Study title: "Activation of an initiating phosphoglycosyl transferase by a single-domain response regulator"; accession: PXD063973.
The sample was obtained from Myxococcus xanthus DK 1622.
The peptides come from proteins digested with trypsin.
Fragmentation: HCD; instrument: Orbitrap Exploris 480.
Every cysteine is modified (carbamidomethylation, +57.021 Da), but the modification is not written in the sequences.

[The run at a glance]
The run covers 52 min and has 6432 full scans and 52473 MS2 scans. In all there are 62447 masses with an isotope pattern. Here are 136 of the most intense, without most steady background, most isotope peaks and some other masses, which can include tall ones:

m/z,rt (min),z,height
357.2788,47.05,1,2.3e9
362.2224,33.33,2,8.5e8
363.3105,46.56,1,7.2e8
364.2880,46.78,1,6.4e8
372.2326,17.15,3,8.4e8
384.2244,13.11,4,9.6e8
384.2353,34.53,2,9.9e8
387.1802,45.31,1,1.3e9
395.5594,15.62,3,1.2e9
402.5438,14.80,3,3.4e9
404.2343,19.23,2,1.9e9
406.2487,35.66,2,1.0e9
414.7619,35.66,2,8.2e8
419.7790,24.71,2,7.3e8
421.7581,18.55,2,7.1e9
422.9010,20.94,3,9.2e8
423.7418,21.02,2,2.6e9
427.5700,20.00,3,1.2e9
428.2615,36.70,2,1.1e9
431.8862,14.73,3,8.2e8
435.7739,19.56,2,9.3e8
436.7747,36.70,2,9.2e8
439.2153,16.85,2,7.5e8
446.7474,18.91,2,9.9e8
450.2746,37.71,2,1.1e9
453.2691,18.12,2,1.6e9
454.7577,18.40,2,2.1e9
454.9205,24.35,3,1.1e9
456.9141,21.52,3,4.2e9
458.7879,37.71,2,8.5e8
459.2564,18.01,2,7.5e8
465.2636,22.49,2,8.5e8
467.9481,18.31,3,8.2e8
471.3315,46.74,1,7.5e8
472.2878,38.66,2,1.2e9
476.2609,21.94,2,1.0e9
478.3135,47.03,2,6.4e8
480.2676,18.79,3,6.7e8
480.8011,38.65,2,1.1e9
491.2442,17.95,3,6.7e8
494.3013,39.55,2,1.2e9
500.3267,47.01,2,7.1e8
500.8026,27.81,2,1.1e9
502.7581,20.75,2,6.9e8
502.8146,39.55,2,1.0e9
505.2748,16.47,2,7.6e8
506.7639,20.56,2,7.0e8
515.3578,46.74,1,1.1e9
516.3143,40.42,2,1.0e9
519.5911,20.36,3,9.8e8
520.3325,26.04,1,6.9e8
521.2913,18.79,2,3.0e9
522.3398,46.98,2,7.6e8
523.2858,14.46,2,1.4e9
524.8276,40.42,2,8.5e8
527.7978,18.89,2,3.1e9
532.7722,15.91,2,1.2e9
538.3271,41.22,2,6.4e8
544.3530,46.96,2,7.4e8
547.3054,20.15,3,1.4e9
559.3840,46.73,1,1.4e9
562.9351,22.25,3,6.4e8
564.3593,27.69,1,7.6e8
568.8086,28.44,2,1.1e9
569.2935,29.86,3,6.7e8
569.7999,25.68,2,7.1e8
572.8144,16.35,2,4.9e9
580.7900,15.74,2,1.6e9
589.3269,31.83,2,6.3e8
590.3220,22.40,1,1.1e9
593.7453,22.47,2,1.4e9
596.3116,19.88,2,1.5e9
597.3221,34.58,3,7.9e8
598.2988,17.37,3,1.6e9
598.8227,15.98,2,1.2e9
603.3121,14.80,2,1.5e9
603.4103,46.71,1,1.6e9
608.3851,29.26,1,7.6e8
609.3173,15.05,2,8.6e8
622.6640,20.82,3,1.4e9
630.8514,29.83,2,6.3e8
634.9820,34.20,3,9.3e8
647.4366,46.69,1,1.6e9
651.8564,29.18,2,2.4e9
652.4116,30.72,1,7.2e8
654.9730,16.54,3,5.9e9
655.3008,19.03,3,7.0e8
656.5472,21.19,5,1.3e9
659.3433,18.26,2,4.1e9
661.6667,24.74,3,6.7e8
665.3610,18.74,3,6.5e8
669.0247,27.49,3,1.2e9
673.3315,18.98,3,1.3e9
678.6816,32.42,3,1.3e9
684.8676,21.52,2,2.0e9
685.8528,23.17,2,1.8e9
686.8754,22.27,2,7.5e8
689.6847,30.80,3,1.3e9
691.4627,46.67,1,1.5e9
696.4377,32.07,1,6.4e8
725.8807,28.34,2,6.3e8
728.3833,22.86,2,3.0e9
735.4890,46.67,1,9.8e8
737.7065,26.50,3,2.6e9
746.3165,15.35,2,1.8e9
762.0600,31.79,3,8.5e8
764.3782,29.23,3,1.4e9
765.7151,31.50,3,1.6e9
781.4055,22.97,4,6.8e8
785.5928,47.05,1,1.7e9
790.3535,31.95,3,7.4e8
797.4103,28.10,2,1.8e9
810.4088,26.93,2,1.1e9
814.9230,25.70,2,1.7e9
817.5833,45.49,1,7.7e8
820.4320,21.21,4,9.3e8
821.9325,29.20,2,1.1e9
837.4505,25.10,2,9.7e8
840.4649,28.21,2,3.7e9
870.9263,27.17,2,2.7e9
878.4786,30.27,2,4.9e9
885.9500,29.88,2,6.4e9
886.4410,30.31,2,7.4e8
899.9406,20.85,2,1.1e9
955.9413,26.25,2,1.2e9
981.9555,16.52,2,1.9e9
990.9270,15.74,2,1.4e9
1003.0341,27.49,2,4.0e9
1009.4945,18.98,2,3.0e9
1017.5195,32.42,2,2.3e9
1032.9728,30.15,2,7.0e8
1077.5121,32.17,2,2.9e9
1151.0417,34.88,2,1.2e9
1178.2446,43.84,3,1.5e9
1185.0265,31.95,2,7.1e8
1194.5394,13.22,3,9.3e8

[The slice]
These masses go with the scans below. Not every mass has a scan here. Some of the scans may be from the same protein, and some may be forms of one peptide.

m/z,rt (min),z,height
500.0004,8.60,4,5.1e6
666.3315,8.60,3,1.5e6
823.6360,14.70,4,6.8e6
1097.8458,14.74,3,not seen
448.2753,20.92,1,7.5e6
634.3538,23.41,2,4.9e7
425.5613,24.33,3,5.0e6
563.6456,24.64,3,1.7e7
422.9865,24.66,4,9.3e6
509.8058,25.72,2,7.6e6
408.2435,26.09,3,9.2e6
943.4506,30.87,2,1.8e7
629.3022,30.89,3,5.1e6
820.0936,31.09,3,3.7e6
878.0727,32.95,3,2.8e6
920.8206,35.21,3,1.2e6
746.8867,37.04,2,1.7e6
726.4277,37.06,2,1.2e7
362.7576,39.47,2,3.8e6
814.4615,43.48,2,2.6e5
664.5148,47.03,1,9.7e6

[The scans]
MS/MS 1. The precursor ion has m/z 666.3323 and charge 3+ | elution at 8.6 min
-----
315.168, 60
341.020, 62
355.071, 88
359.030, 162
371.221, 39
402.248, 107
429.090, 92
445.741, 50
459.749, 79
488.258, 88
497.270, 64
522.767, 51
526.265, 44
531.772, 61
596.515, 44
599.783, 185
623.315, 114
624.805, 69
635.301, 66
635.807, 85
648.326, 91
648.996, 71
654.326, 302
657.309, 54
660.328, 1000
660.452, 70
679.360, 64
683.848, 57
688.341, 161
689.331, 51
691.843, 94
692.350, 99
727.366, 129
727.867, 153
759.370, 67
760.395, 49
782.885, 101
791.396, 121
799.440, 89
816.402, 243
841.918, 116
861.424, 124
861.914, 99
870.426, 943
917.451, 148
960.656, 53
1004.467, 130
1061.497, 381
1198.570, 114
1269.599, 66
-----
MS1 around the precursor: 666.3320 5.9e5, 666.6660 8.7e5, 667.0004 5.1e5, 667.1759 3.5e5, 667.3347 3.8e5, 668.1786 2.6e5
Best hit: EKGTQALAHGSTGAGNDQVR
Confidence: 99%
Other contenders: n/a
Peak annotations: b3 (315.17) | y3 (402.25) | b9-H2O^2 (459.75) | b10-H2O^2 (488.26) | b5-H2O (526.27) | b11-H2O^2 (531.77) | y12^2 (599.78) | y13^2 (635.30) | y13^2 M+1 (635.81) | precursor-H2O^3 (660.33) | b15^2 (683.85) | y6 (688.34) | y14^2 (691.84) | y14^2 M+1 (692.35) | y15^2 (727.37) | y15^2 M+1 (727.87) | y7 (759.37) | y16-NH3^2 (782.89) | y16^2 (791.40) | b8 (799.44) | y8 (816.40) | y17^2 (841.92) | y18-H2O^2 (861.42) | y18-NH3^2 (861.91) | y18^2 (870.43) | y9 (917.45) | y10 (1004.47) | y11 (1061.50) | y12 (1198.57) | y13 (1269.60)

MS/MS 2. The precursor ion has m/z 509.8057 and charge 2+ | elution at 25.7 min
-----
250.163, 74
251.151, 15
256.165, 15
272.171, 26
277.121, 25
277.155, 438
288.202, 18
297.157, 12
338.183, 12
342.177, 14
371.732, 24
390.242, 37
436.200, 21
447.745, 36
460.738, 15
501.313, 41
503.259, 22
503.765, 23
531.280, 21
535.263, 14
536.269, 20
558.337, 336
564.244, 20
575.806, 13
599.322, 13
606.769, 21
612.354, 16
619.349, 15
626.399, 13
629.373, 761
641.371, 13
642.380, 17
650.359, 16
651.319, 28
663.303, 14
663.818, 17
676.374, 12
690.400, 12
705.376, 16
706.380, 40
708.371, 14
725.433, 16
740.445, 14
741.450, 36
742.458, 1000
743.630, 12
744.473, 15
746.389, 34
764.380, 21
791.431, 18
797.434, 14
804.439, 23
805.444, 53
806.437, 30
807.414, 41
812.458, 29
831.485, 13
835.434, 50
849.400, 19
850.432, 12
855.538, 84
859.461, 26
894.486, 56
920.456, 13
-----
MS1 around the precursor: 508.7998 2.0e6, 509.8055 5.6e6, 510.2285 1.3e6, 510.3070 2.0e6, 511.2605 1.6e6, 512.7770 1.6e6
Best hit: YLIAGNVLR
Confidence: 99%
Other contenders: n/a
Peak annotations: b2 (277.16) | y2 (288.20) | int(AGNV) (342.18) | y7^2 (371.73) | b3 (390.24) | y4 (501.31) | y5 (558.34) | y6 (629.37) | y7-NH3 (725.43) | y7 (742.46) | y8 (855.54)

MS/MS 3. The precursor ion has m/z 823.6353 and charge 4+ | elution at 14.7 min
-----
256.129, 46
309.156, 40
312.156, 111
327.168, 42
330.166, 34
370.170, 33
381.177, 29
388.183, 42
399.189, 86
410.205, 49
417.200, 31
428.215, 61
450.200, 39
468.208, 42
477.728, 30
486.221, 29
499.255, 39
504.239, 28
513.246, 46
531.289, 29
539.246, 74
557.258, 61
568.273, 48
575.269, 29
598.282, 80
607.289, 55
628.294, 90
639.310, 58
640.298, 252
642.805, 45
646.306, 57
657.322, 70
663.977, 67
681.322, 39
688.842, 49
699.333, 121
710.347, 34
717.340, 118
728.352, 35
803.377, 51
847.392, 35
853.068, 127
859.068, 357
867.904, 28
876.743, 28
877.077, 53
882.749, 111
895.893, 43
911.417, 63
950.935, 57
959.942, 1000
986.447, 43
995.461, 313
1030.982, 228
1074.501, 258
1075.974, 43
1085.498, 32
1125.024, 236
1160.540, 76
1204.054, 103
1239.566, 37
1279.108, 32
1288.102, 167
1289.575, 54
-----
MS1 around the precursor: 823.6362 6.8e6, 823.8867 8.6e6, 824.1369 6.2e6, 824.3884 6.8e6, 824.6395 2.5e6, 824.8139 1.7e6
Best hit: ESLSSAAAPASATSAAPSEGGDEADERREGVTSK
Confidence: 99%
Other contenders: n/a
Peak annotations: int(PAS) (256.13) | b3-H2O (312.16) | int(APAS) (327.17) | b3 (330.17) | b4-H2O (399.19) | b4 (417.20) | int(PASAT) (428.22) | b5-H2O (486.22) | y9^2 (531.29) | b6-H2O (557.26) | b6 (575.27) | b7-H2O (628.29) | y18^3 (640.30) | b7 (646.31) | y19^3 (663.98) | y12^2 (688.84) | b8-H2O (699.33) | b8 (717.34) | y15^2 (803.38) | y26^3 (859.07) | y16^2 (867.90) | y27^3 (882.75) | y17^2 (911.42) | y18-H2O^2 (950.94) | y18^2 (959.94) | b31^3 (986.45) | y19^2 (995.46) | y20^2 (1030.98) | y21^2 (1074.50) | y22^2 (1125.02) | y23^2 (1160.54) | y24^2 (1204.05) | y25^2 (1239.57) | y26-H2O^2 (1279.11) | y26^2 (1288.10)

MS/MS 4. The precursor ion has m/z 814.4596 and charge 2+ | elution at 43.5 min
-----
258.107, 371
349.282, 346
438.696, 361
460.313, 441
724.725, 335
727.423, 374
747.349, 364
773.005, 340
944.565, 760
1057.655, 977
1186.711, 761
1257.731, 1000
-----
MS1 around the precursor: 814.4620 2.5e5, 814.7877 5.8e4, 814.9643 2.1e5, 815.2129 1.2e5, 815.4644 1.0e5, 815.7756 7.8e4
Best hit: LGEAAELEELLTLVK
Confidence: 90%
Other contenders: n/a
Peak annotations: int(GEA) (258.11) | y4 (460.31) | y8 (944.57) | y9 (1057.66) | y11 (1257.73)

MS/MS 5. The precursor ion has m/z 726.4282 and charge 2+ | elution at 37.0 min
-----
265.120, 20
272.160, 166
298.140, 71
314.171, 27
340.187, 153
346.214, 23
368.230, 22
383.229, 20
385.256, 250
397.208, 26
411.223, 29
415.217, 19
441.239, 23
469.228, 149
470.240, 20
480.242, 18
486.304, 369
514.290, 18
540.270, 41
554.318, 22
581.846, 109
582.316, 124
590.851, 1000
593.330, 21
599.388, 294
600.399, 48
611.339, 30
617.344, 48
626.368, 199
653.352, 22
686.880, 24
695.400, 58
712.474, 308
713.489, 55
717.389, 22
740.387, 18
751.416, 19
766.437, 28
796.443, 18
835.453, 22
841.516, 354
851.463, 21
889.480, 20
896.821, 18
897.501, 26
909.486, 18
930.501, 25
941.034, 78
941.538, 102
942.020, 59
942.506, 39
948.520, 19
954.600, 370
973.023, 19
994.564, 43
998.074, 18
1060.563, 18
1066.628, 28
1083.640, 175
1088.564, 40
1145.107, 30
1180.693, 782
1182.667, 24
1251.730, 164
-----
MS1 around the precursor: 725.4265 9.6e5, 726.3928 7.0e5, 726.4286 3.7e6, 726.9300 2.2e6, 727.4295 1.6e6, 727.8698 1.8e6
Best hit: SLAPELELLTPIR
Confidence: 99%
Other contenders: n/a
Peak annotations: b3 (272.16) | int(APE) (298.14) | int(PEL) (340.19) | y3-NH3 (368.23) | y3 (385.26) | int(LAPE) (411.22) | int(PELE) (469.23) | b5-H2O (480.24) | y4 (486.30) | y10-H2O^2 (581.85) | int(PELEL) (582.32) | y10^2 (590.85) | b6-H2O (593.33) | y5 (599.39) | b6 (611.34) | y11^2 (626.37) | int(PELELL) (695.40) | y6 (712.47) | b7 (740.39) | b8-H2O (835.45) | y7 (841.52) | y8 (954.60) | y9 (1083.64) | y10 (1180.69) | y11 (1251.73)

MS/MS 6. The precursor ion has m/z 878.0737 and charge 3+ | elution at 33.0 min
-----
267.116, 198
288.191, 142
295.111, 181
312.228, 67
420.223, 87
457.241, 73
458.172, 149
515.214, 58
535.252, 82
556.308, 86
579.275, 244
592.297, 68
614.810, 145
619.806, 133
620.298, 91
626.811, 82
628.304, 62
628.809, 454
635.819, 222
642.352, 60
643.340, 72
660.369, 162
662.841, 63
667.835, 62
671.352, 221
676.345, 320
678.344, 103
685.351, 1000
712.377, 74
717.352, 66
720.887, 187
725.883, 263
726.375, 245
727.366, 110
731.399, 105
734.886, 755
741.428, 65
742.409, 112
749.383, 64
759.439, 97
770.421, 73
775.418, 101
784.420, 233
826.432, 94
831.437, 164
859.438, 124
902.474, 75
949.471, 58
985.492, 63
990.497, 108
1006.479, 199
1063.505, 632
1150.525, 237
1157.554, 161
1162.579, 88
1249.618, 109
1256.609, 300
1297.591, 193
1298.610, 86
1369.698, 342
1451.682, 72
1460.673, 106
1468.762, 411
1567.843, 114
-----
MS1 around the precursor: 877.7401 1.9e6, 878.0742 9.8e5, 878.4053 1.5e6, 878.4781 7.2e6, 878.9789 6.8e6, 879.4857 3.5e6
Best hit: LGSYSVNEGMWGTSVGGAETLDSWK via the M+1 peak
Confidence: 90%
Other contenders: n/a
Peak annotations: y3 (420.22) | y4 (535.25) | y6 (749.38) | y8 (949.47) | y9 (1006.48) | y10 (1063.51) | y11 (1162.58) | y12 (1249.62)

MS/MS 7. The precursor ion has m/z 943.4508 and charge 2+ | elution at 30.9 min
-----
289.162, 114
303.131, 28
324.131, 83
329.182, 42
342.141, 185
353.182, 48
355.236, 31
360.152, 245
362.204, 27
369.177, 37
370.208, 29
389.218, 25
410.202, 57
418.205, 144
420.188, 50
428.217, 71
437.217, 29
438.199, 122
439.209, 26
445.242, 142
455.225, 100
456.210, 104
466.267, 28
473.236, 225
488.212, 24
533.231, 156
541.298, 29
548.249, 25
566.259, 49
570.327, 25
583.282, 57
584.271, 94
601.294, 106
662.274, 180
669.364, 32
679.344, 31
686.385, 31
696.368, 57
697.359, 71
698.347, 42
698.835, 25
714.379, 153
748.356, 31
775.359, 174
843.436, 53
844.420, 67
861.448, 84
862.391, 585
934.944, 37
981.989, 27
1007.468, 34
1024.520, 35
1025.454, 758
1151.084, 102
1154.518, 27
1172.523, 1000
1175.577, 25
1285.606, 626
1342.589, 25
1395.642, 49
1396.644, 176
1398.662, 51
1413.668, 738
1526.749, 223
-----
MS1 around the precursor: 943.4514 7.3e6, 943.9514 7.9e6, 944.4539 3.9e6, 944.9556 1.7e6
Best hit: GSSQIQLFYSLEDENR
Confidence: 99%
Other contenders: n/a
Peak annotations: y2 (289.16) | int(SSQ) (303.13) | int(SQI) (329.18) | b4-H2O (342.14) | int(IQL) (355.24) | b4 (360.15) | int(QIQ) (370.21) | int(QLF) (389.22) | y3 (418.21) | a5 (445.24) | b5-H2O (455.23) | b5-NH3 (456.21) | b5 (473.24) | y4 (533.23) | b6-H2O (583.28) | b6-NH3 (584.27) | b6 (601.29) | y5 (662.27) | a7 (686.39) | b7-H2O (696.37) | b7 (714.38) | y6 (775.36) | b8-H2O (843.44) | b8-NH3 (844.42) | b8 (861.45) | y7 (862.39) | precursor-NH3^2 (934.94) | b9 (1024.52) | y8 (1025.45) | y9-H2O (1154.52) | y9 (1172.52) | y10 (1285.61) | y11-NH3 (1396.64) | y11 (1413.67) | y12 (1526.75)

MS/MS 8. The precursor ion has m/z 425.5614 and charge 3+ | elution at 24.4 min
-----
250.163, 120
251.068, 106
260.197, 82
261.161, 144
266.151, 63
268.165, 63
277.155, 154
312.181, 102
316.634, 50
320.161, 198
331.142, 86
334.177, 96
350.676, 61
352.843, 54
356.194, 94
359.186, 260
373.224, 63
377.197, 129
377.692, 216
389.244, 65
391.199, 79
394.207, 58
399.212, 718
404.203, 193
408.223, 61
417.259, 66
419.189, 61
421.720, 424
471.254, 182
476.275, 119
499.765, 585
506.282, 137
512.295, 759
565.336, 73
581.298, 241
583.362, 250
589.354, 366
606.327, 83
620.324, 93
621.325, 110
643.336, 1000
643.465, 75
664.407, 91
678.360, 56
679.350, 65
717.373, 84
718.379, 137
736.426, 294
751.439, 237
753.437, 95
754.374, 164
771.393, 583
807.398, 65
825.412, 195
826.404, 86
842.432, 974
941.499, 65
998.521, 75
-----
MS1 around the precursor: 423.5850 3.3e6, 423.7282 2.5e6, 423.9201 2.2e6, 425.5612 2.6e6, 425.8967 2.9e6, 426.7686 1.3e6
Best hit: LYGVAQMLSHR
Confidence: 99%
Other contenders: n/a
Peak annotations: b2 (277.16) | y2 (312.18) | int(YGV) (320.16) | int(AQM) (331.14) | b3 (334.18) | int(GVAQ) (356.19) | y6-H2O^2 (377.20) | y6-NH3^2 (377.69) | int(YGVA) (391.20) | y3 (399.21) | y7^2 (421.72) | y8^2 (471.25) | y9^2 (499.77) | y4 (512.30) | y10^2 (581.30) | y5 (643.34) | y6-NH3 (754.37) | y6 (771.39) | y7-NH3 (825.41) | y7 (842.43) | y8 (941.50) | y9 (998.52)

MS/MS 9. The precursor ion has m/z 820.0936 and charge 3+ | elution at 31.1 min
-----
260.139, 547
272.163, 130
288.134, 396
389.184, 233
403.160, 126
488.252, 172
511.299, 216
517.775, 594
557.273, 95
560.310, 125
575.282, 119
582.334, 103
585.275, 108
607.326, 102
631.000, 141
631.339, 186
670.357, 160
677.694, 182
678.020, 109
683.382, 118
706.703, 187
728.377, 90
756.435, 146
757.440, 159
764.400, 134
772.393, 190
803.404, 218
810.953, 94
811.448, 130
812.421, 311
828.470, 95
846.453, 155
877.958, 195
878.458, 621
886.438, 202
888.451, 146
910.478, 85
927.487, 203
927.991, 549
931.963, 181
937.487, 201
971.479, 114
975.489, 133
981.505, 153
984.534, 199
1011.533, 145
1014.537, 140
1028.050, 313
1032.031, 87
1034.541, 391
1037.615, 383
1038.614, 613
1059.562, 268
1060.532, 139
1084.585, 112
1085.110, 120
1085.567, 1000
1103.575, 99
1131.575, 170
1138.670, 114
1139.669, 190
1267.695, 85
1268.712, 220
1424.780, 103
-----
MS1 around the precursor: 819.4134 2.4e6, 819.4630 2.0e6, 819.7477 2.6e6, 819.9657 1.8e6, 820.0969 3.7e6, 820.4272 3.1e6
Best hit: AAPTPPPADAPPVELPPGFADFKR
Confidence: 60%
Other contenders: something else - 40%
Peak annotations: y9^2 (517.78) | y16^2 (878.46) | y8 (937.49) | y9 (1034.54) | y20^2 (1059.56)
Likely also present: TWDSLVLDEAQAIKNPDSQVAR, charge 3, m/z 819.42; its peaks: b2 (288.13) | b3 (403.16) | y7 (772.39) | y8 (886.44) | y9 (1014.54)

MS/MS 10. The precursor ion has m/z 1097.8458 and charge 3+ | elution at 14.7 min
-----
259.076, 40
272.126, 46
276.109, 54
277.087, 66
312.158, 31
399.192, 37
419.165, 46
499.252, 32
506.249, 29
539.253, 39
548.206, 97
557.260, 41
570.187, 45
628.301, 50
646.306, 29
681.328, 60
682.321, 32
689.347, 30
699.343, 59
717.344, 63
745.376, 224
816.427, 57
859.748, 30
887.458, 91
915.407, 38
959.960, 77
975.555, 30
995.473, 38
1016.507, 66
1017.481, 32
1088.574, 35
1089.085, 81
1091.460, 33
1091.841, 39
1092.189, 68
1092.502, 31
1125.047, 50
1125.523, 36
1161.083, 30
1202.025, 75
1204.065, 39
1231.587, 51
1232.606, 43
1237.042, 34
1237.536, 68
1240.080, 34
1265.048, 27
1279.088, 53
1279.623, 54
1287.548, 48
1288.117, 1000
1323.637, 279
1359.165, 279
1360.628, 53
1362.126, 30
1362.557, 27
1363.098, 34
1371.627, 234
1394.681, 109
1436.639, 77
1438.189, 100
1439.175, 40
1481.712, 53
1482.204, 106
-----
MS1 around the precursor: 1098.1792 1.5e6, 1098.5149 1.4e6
Same neutral mass as scan 3, in a different charge state and at about the same time. Recurring here: that scan's b7, b8, y18^2, y19^2, y22^2, y24^2 and y26^2.
Best hit: ESLSSAAAPASATSAAPSEGGDEADERREGVTSK
Confidence: 60%
Other contenders: something else - 40%
Peak annotations: b3-H2O (312.16) | b4-H2O (399.19) | b6-H2O (557.26) | b7-H2O (628.30) | b7 (646.31) | b8-H2O (699.34) | b8 (717.34) | y18^2 (959.96) | y19^2 (995.47) | precursor-H2O^3 (1091.84) | precursor-NH3^3 (1092.19) | y22^2 (1125.05) | y24^2 (1204.07) | b14 (1231.59) | y26-H2O^2 (1279.09) | y26-NH3^2 (1279.62) | y26^2 (1288.12) | y27^2 (1323.64) | y28^2 (1359.17) | y29^2 (1394.68) | y30^2 (1438.19) | y31^2 (1481.71) | y31^2 M+1 (1482.20)

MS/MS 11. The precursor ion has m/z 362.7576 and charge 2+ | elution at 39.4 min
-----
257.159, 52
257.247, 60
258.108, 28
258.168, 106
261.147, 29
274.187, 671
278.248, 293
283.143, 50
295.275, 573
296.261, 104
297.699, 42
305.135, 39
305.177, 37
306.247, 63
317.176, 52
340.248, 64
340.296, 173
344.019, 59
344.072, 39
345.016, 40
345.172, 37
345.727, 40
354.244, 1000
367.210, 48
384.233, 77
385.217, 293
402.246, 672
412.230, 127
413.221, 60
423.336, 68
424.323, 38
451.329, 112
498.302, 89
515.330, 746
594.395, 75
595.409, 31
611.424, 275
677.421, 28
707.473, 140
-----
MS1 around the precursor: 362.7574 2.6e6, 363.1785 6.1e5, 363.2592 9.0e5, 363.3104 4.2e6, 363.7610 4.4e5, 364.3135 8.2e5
Best hit: no peptide assigned

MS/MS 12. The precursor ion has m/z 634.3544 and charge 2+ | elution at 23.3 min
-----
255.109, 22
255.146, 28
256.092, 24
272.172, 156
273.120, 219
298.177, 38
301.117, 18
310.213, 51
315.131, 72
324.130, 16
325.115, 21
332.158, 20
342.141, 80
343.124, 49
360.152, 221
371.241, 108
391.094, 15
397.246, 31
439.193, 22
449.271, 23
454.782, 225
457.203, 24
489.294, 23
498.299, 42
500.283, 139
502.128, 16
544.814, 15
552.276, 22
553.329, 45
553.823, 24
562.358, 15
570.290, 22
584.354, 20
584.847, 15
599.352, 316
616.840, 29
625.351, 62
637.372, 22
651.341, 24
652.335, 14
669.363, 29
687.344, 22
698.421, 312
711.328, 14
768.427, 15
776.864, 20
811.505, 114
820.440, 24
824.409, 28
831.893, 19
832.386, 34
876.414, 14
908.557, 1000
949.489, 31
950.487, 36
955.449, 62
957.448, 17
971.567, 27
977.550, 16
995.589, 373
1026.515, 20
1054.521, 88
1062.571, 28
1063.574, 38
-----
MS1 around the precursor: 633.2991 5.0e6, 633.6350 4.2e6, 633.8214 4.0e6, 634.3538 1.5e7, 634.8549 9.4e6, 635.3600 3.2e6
Best hit: SGQSPIVVEVPR
Confidence: 99%
Other contenders: n/a
Peak annotations: b3-H2O (255.11) | y2-NH3 (255.15) | b3-NH3 (256.09) | y2 (272.17) | b3 (273.12) | int(SPI) (298.18) | int(PIV) (310.21) | a4 (332.16) | b4-H2O (342.14) | b4-NH3 (343.12) | b4 (360.15) | y3 (371.24) | int(SPIV) (397.25) | b5-H2O (439.19) | y8^2 (454.78) | b5 (457.20) | y9-H2O^2 (489.29) | y9^2 (498.30) | y4 (500.28) | b6-H2O (552.28) | b6 (570.29) | y5 (599.35) | precursor-H2O^2 (625.35) | b7-H2O (651.34) | b7-NH3 (652.34) | b7 (669.36) | y6 (698.42) | b8 (768.43) | y7 (811.51) | y8 (908.56) | y9 (995.59)
Likely also present: FAQDCDVLEEELSSKK, charge 3, m/z 633.30; its peaks: y4 (449.27) | y5 (562.36) | y7 (820.44) | y8 (949.49) | y9 (1062.57)

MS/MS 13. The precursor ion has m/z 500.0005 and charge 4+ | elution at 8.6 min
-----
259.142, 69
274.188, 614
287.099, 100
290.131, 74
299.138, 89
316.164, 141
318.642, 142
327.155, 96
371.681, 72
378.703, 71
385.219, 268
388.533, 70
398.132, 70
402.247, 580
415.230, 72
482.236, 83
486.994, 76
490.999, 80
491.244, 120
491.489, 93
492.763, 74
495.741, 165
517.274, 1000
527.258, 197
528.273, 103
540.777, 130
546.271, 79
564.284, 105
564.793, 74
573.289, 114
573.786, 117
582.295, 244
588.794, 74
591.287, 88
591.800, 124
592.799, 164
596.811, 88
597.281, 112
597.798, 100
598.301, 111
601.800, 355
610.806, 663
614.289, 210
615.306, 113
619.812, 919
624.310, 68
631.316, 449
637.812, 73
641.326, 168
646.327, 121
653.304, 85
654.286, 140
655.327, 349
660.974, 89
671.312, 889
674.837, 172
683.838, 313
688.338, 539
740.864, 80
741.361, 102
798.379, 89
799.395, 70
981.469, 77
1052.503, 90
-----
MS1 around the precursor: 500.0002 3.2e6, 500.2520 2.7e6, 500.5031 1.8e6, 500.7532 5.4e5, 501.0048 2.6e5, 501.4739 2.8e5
Same neutral mass as scan 1, in a different charge state and at about the same time. Recurring here: that scan's b15^2, y3 and y6.
Best hit: EKGTQALAHGSTGAGNDQVR
Confidence: 90%
Other contenders: n/a
Peak annotations: y4^2 (259.14) | y2 (274.19) | int(GND) (287.10) | y5^2 (316.16) | y7-NH3^2 (371.68) | y3-NH3 (385.22) | y3 (402.25) | int(KGTQ) (415.23) | precursor-NH3^4 (495.74) | y4 (517.27) | b11^2 (540.78) | b12-H2O^2 (582.30) | b13-H2O^2 (610.81) | y5-NH3 (614.29) | b6 (615.31) | b13^2 (619.81) | y5 (631.32) | b14-H2O^2 (646.33) | b14^2 (655.33) | y6-NH3 (671.31) | b15-H2O^2 (674.84) | b15^2 (683.84) | y6 (688.34) | b16^2 (740.86) | y7-H2O (741.36) | b17^2 (798.38)

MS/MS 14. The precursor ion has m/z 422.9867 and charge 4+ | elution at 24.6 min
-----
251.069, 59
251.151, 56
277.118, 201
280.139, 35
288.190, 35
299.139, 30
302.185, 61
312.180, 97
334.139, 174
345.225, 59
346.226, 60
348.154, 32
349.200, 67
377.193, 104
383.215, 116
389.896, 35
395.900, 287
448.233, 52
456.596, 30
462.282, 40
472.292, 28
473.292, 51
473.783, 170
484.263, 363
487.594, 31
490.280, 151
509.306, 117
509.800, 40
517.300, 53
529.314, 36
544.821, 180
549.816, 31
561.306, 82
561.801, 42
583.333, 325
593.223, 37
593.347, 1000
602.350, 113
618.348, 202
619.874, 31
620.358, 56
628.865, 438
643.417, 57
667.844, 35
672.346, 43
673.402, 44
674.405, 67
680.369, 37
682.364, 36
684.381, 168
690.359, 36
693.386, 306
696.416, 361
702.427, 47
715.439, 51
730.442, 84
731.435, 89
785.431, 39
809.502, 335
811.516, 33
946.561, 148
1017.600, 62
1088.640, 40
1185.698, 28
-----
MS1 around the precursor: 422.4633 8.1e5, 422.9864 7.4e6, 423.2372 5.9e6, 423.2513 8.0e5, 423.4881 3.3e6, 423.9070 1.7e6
Best hit: VGFEAPAAHLLVTAHR
Confidence: 99%
Other contenders: n/a
Peak annotations: int(HL) (251.15) | int(FE) (277.12) | int(AAH) (280.14) | y2 (312.18) | int(GFE) (334.14) | int(FEA) (348.15) | int(PAAH) (377.19) | y3 (383.22) | y11^3 (395.90) | y8^2 (473.78) | y4 (484.26) | int(PAAHL) (490.28) | y9^2 (509.31) | y10^2 (544.82) | y5 (583.33) | y11^2 (593.35) | y12-NH3^2 (620.36) | y12^2 (628.87) | b14-H2O^2 (680.37) | y13-H2O^2 (684.38) | y13^2 (693.39) | y6 (696.42) | y7 (809.50) | y8 (946.56) | y9 (1017.60) | y10 (1088.64) | y11 (1185.70)

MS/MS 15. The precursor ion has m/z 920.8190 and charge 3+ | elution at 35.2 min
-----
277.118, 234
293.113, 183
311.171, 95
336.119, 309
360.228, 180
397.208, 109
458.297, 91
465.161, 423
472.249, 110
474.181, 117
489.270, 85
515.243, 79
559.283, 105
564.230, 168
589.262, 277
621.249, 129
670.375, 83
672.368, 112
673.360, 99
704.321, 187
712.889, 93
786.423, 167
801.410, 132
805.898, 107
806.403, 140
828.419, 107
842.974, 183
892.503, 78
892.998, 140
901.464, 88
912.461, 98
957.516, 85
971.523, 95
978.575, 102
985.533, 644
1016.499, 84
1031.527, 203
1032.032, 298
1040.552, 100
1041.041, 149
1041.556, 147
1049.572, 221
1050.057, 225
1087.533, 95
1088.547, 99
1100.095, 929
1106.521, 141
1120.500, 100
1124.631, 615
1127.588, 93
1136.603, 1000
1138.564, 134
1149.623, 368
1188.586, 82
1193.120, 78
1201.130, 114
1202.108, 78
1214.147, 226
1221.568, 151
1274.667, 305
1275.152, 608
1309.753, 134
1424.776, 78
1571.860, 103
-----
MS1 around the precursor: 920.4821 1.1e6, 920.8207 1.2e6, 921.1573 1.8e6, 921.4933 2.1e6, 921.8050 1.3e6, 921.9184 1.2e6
Best hit: LVFEPIPRPTPPDLTADDLYLYSK
Confidence: 90%
Other contenders: n/a
Peak annotations: b3 (360.23) | y3 (397.21) | b4 (489.27) | y5 (673.36) | y14^2 (805.90) | y14^2 M+1 (806.40) | y7 (901.46) | y8 (1016.50) | y18^2 (1031.53) | y18^2 M+1 (1032.03) | y9 (1087.53) | y20-H2O^2 (1127.59) | y20^2 (1136.60) | y10 (1188.59) | y21^2 (1201.13) | y22^2 (1274.67)
Likely also present: DGYEVTQGEVLFDGKPLLELSPEAR, charge 3, m/z 921.47; its peaks: b3 (336.12) | b4 (465.16) | y4 (472.25) | y5 (559.28) | b5 (564.23) | y6 (672.37) | y7 (801.41) | y10 (1124.63) | y12 (1309.75) | y13 (1424.78)

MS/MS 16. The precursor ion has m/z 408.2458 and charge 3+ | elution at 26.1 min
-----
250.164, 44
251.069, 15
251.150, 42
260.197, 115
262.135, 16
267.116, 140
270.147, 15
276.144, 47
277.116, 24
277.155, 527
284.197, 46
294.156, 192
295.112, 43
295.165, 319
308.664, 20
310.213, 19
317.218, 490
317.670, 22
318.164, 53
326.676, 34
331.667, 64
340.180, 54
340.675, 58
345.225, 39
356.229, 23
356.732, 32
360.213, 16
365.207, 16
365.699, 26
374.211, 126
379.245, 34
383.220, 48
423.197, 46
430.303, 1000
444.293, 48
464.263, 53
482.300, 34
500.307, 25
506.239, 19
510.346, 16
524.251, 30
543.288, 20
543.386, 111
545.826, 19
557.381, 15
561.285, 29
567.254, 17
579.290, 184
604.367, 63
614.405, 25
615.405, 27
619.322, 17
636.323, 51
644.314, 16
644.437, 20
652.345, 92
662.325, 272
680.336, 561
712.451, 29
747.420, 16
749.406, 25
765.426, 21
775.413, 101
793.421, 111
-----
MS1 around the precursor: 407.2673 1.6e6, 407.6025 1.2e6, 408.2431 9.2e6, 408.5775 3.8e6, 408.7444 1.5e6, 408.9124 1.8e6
Best hit: GVHLGDTILGIK
Confidence: 90%
Other contenders: n/a
Peak annotations: int(HL) (251.15) | y2 (260.20) | b3-H2O (276.14) | int(ILG) (284.20) | b3 (294.16) | y3 (317.22) | b7-H2O^2 (331.67) | b7^2 (340.68) | int(HLGD) (423.20) | y4 (430.30) | b5 (464.26) | y5 (543.39) | b6 (579.29) | y6 (644.44) | a7 (652.35) | b7-H2O (662.33) | b7 (680.34) | a8 (765.43) | b8-H2O (775.41) | b8 (793.42)

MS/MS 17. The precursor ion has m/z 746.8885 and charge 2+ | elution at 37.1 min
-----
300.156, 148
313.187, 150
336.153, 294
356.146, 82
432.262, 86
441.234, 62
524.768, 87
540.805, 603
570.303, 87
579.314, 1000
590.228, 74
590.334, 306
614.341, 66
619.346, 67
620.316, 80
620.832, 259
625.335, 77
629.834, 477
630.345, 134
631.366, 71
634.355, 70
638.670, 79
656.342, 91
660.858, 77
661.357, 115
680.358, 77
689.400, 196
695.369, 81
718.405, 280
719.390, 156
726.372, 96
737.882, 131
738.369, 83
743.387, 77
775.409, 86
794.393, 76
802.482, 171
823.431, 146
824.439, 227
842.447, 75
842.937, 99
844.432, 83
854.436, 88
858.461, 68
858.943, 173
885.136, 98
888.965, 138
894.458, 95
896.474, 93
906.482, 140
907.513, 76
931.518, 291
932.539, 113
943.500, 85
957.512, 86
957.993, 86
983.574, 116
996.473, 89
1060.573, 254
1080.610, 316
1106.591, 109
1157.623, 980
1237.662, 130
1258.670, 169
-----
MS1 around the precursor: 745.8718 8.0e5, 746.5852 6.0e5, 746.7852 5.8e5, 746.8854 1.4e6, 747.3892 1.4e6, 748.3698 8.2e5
Best hit: YATPEELVSAWVK
Confidence: 99%
Other contenders: n/a
Peak annotations: b3 (336.15) | int(PEE) (356.15) | y3 (432.26) | y10-H2O^2 (570.30) | y10^2 (579.31) | y5 (590.33) | y11-H2O^2 (620.83) | y11^2 (629.83) | y6 (689.40) | precursor-H2O^2 (737.88) | precursor-NH3^2 (738.37) | y7 (802.48) | y8 (931.52) | y9 (1060.57) | y10 (1157.62) | y11 (1258.67)

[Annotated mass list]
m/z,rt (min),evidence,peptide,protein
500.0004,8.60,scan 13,EKGTQALAHGSTGAGNDQVR,argG
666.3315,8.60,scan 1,EKGTQALAHGSTGAGNDQVR,argG
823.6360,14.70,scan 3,ESLSSAAAPASATSAAPSEGGDEADERREGVTSK,MaoC domain protein (Q1D3D5)
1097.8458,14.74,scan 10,ESLSSAAAPASATSAAPSEGGDEADERREGVTSK (uncertain),"MaoC domain protein (Q1D3D5), if the peptide is right"
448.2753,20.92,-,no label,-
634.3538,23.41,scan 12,SGQSPIVVEVPR,MaoC domain protein (Q1D3D5)
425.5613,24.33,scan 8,LYGVAQMLSHR,argG
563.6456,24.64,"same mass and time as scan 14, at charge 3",VGFEAPAAHLLVTAHR,argG
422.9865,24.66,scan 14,VGFEAPAAHLLVTAHR,argG
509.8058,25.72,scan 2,YLIAGNVLR,argG
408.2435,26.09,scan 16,GVHLGDTILGIK,argG
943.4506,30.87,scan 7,GSSQIQLFYSLEDENR,MaoC domain protein (Q1D3D5)
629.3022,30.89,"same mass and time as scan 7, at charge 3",GSSQIQLFYSLEDENR,MaoC domain protein (Q1D3D5)
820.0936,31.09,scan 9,AAPTPPPADAPPVELPPGFADFKR (uncertain),"Uncharacterized protein (Q1D6Y9), if the peptide is right"
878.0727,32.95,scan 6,LGSYSVNEGMWGTSVGGAETLDSWK via the M+1 peak,argG
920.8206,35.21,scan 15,LVFEPIPRPTPPDLTADDLYLYSK,PatA-like N-terminal domain-containing protein (Q1D5P8)
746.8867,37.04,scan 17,YATPEELVSAWVK,Uncharacterized protein (Q1D6Y9)
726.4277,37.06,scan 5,SLAPELELLTPIR,argG
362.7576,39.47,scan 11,no label,-
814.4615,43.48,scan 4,LGEAAELEELLTLVK,PatA-like N-terminal domain-containing protein (Q1D5P8)
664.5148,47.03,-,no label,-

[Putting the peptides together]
- Scans 1, 2, 5, 6, 8, 13, 14 and 16: 7 peptides of argininosuccinate synthase (argG, Q1D261). These scans cover residues 77-85, 110-129, 136-148, 172-196, 255-266, 269-284 and 384-394 of its 396 residues.
- Scans 3, 7 and 12: 3 peptides of MaoC domain protein (MXAN_4672, Q1D3D5). These scans cover residues 135-150 and 153-198 of its 221 residues. Scan 10 may belong here too.
- Scans 4 and 15: 2 peptides of PatA-like N-terminal domain-containing protein (MXAN_3843, Q1D5P8). These scans cover residues 239-253 and 306-329 of its 390 residues.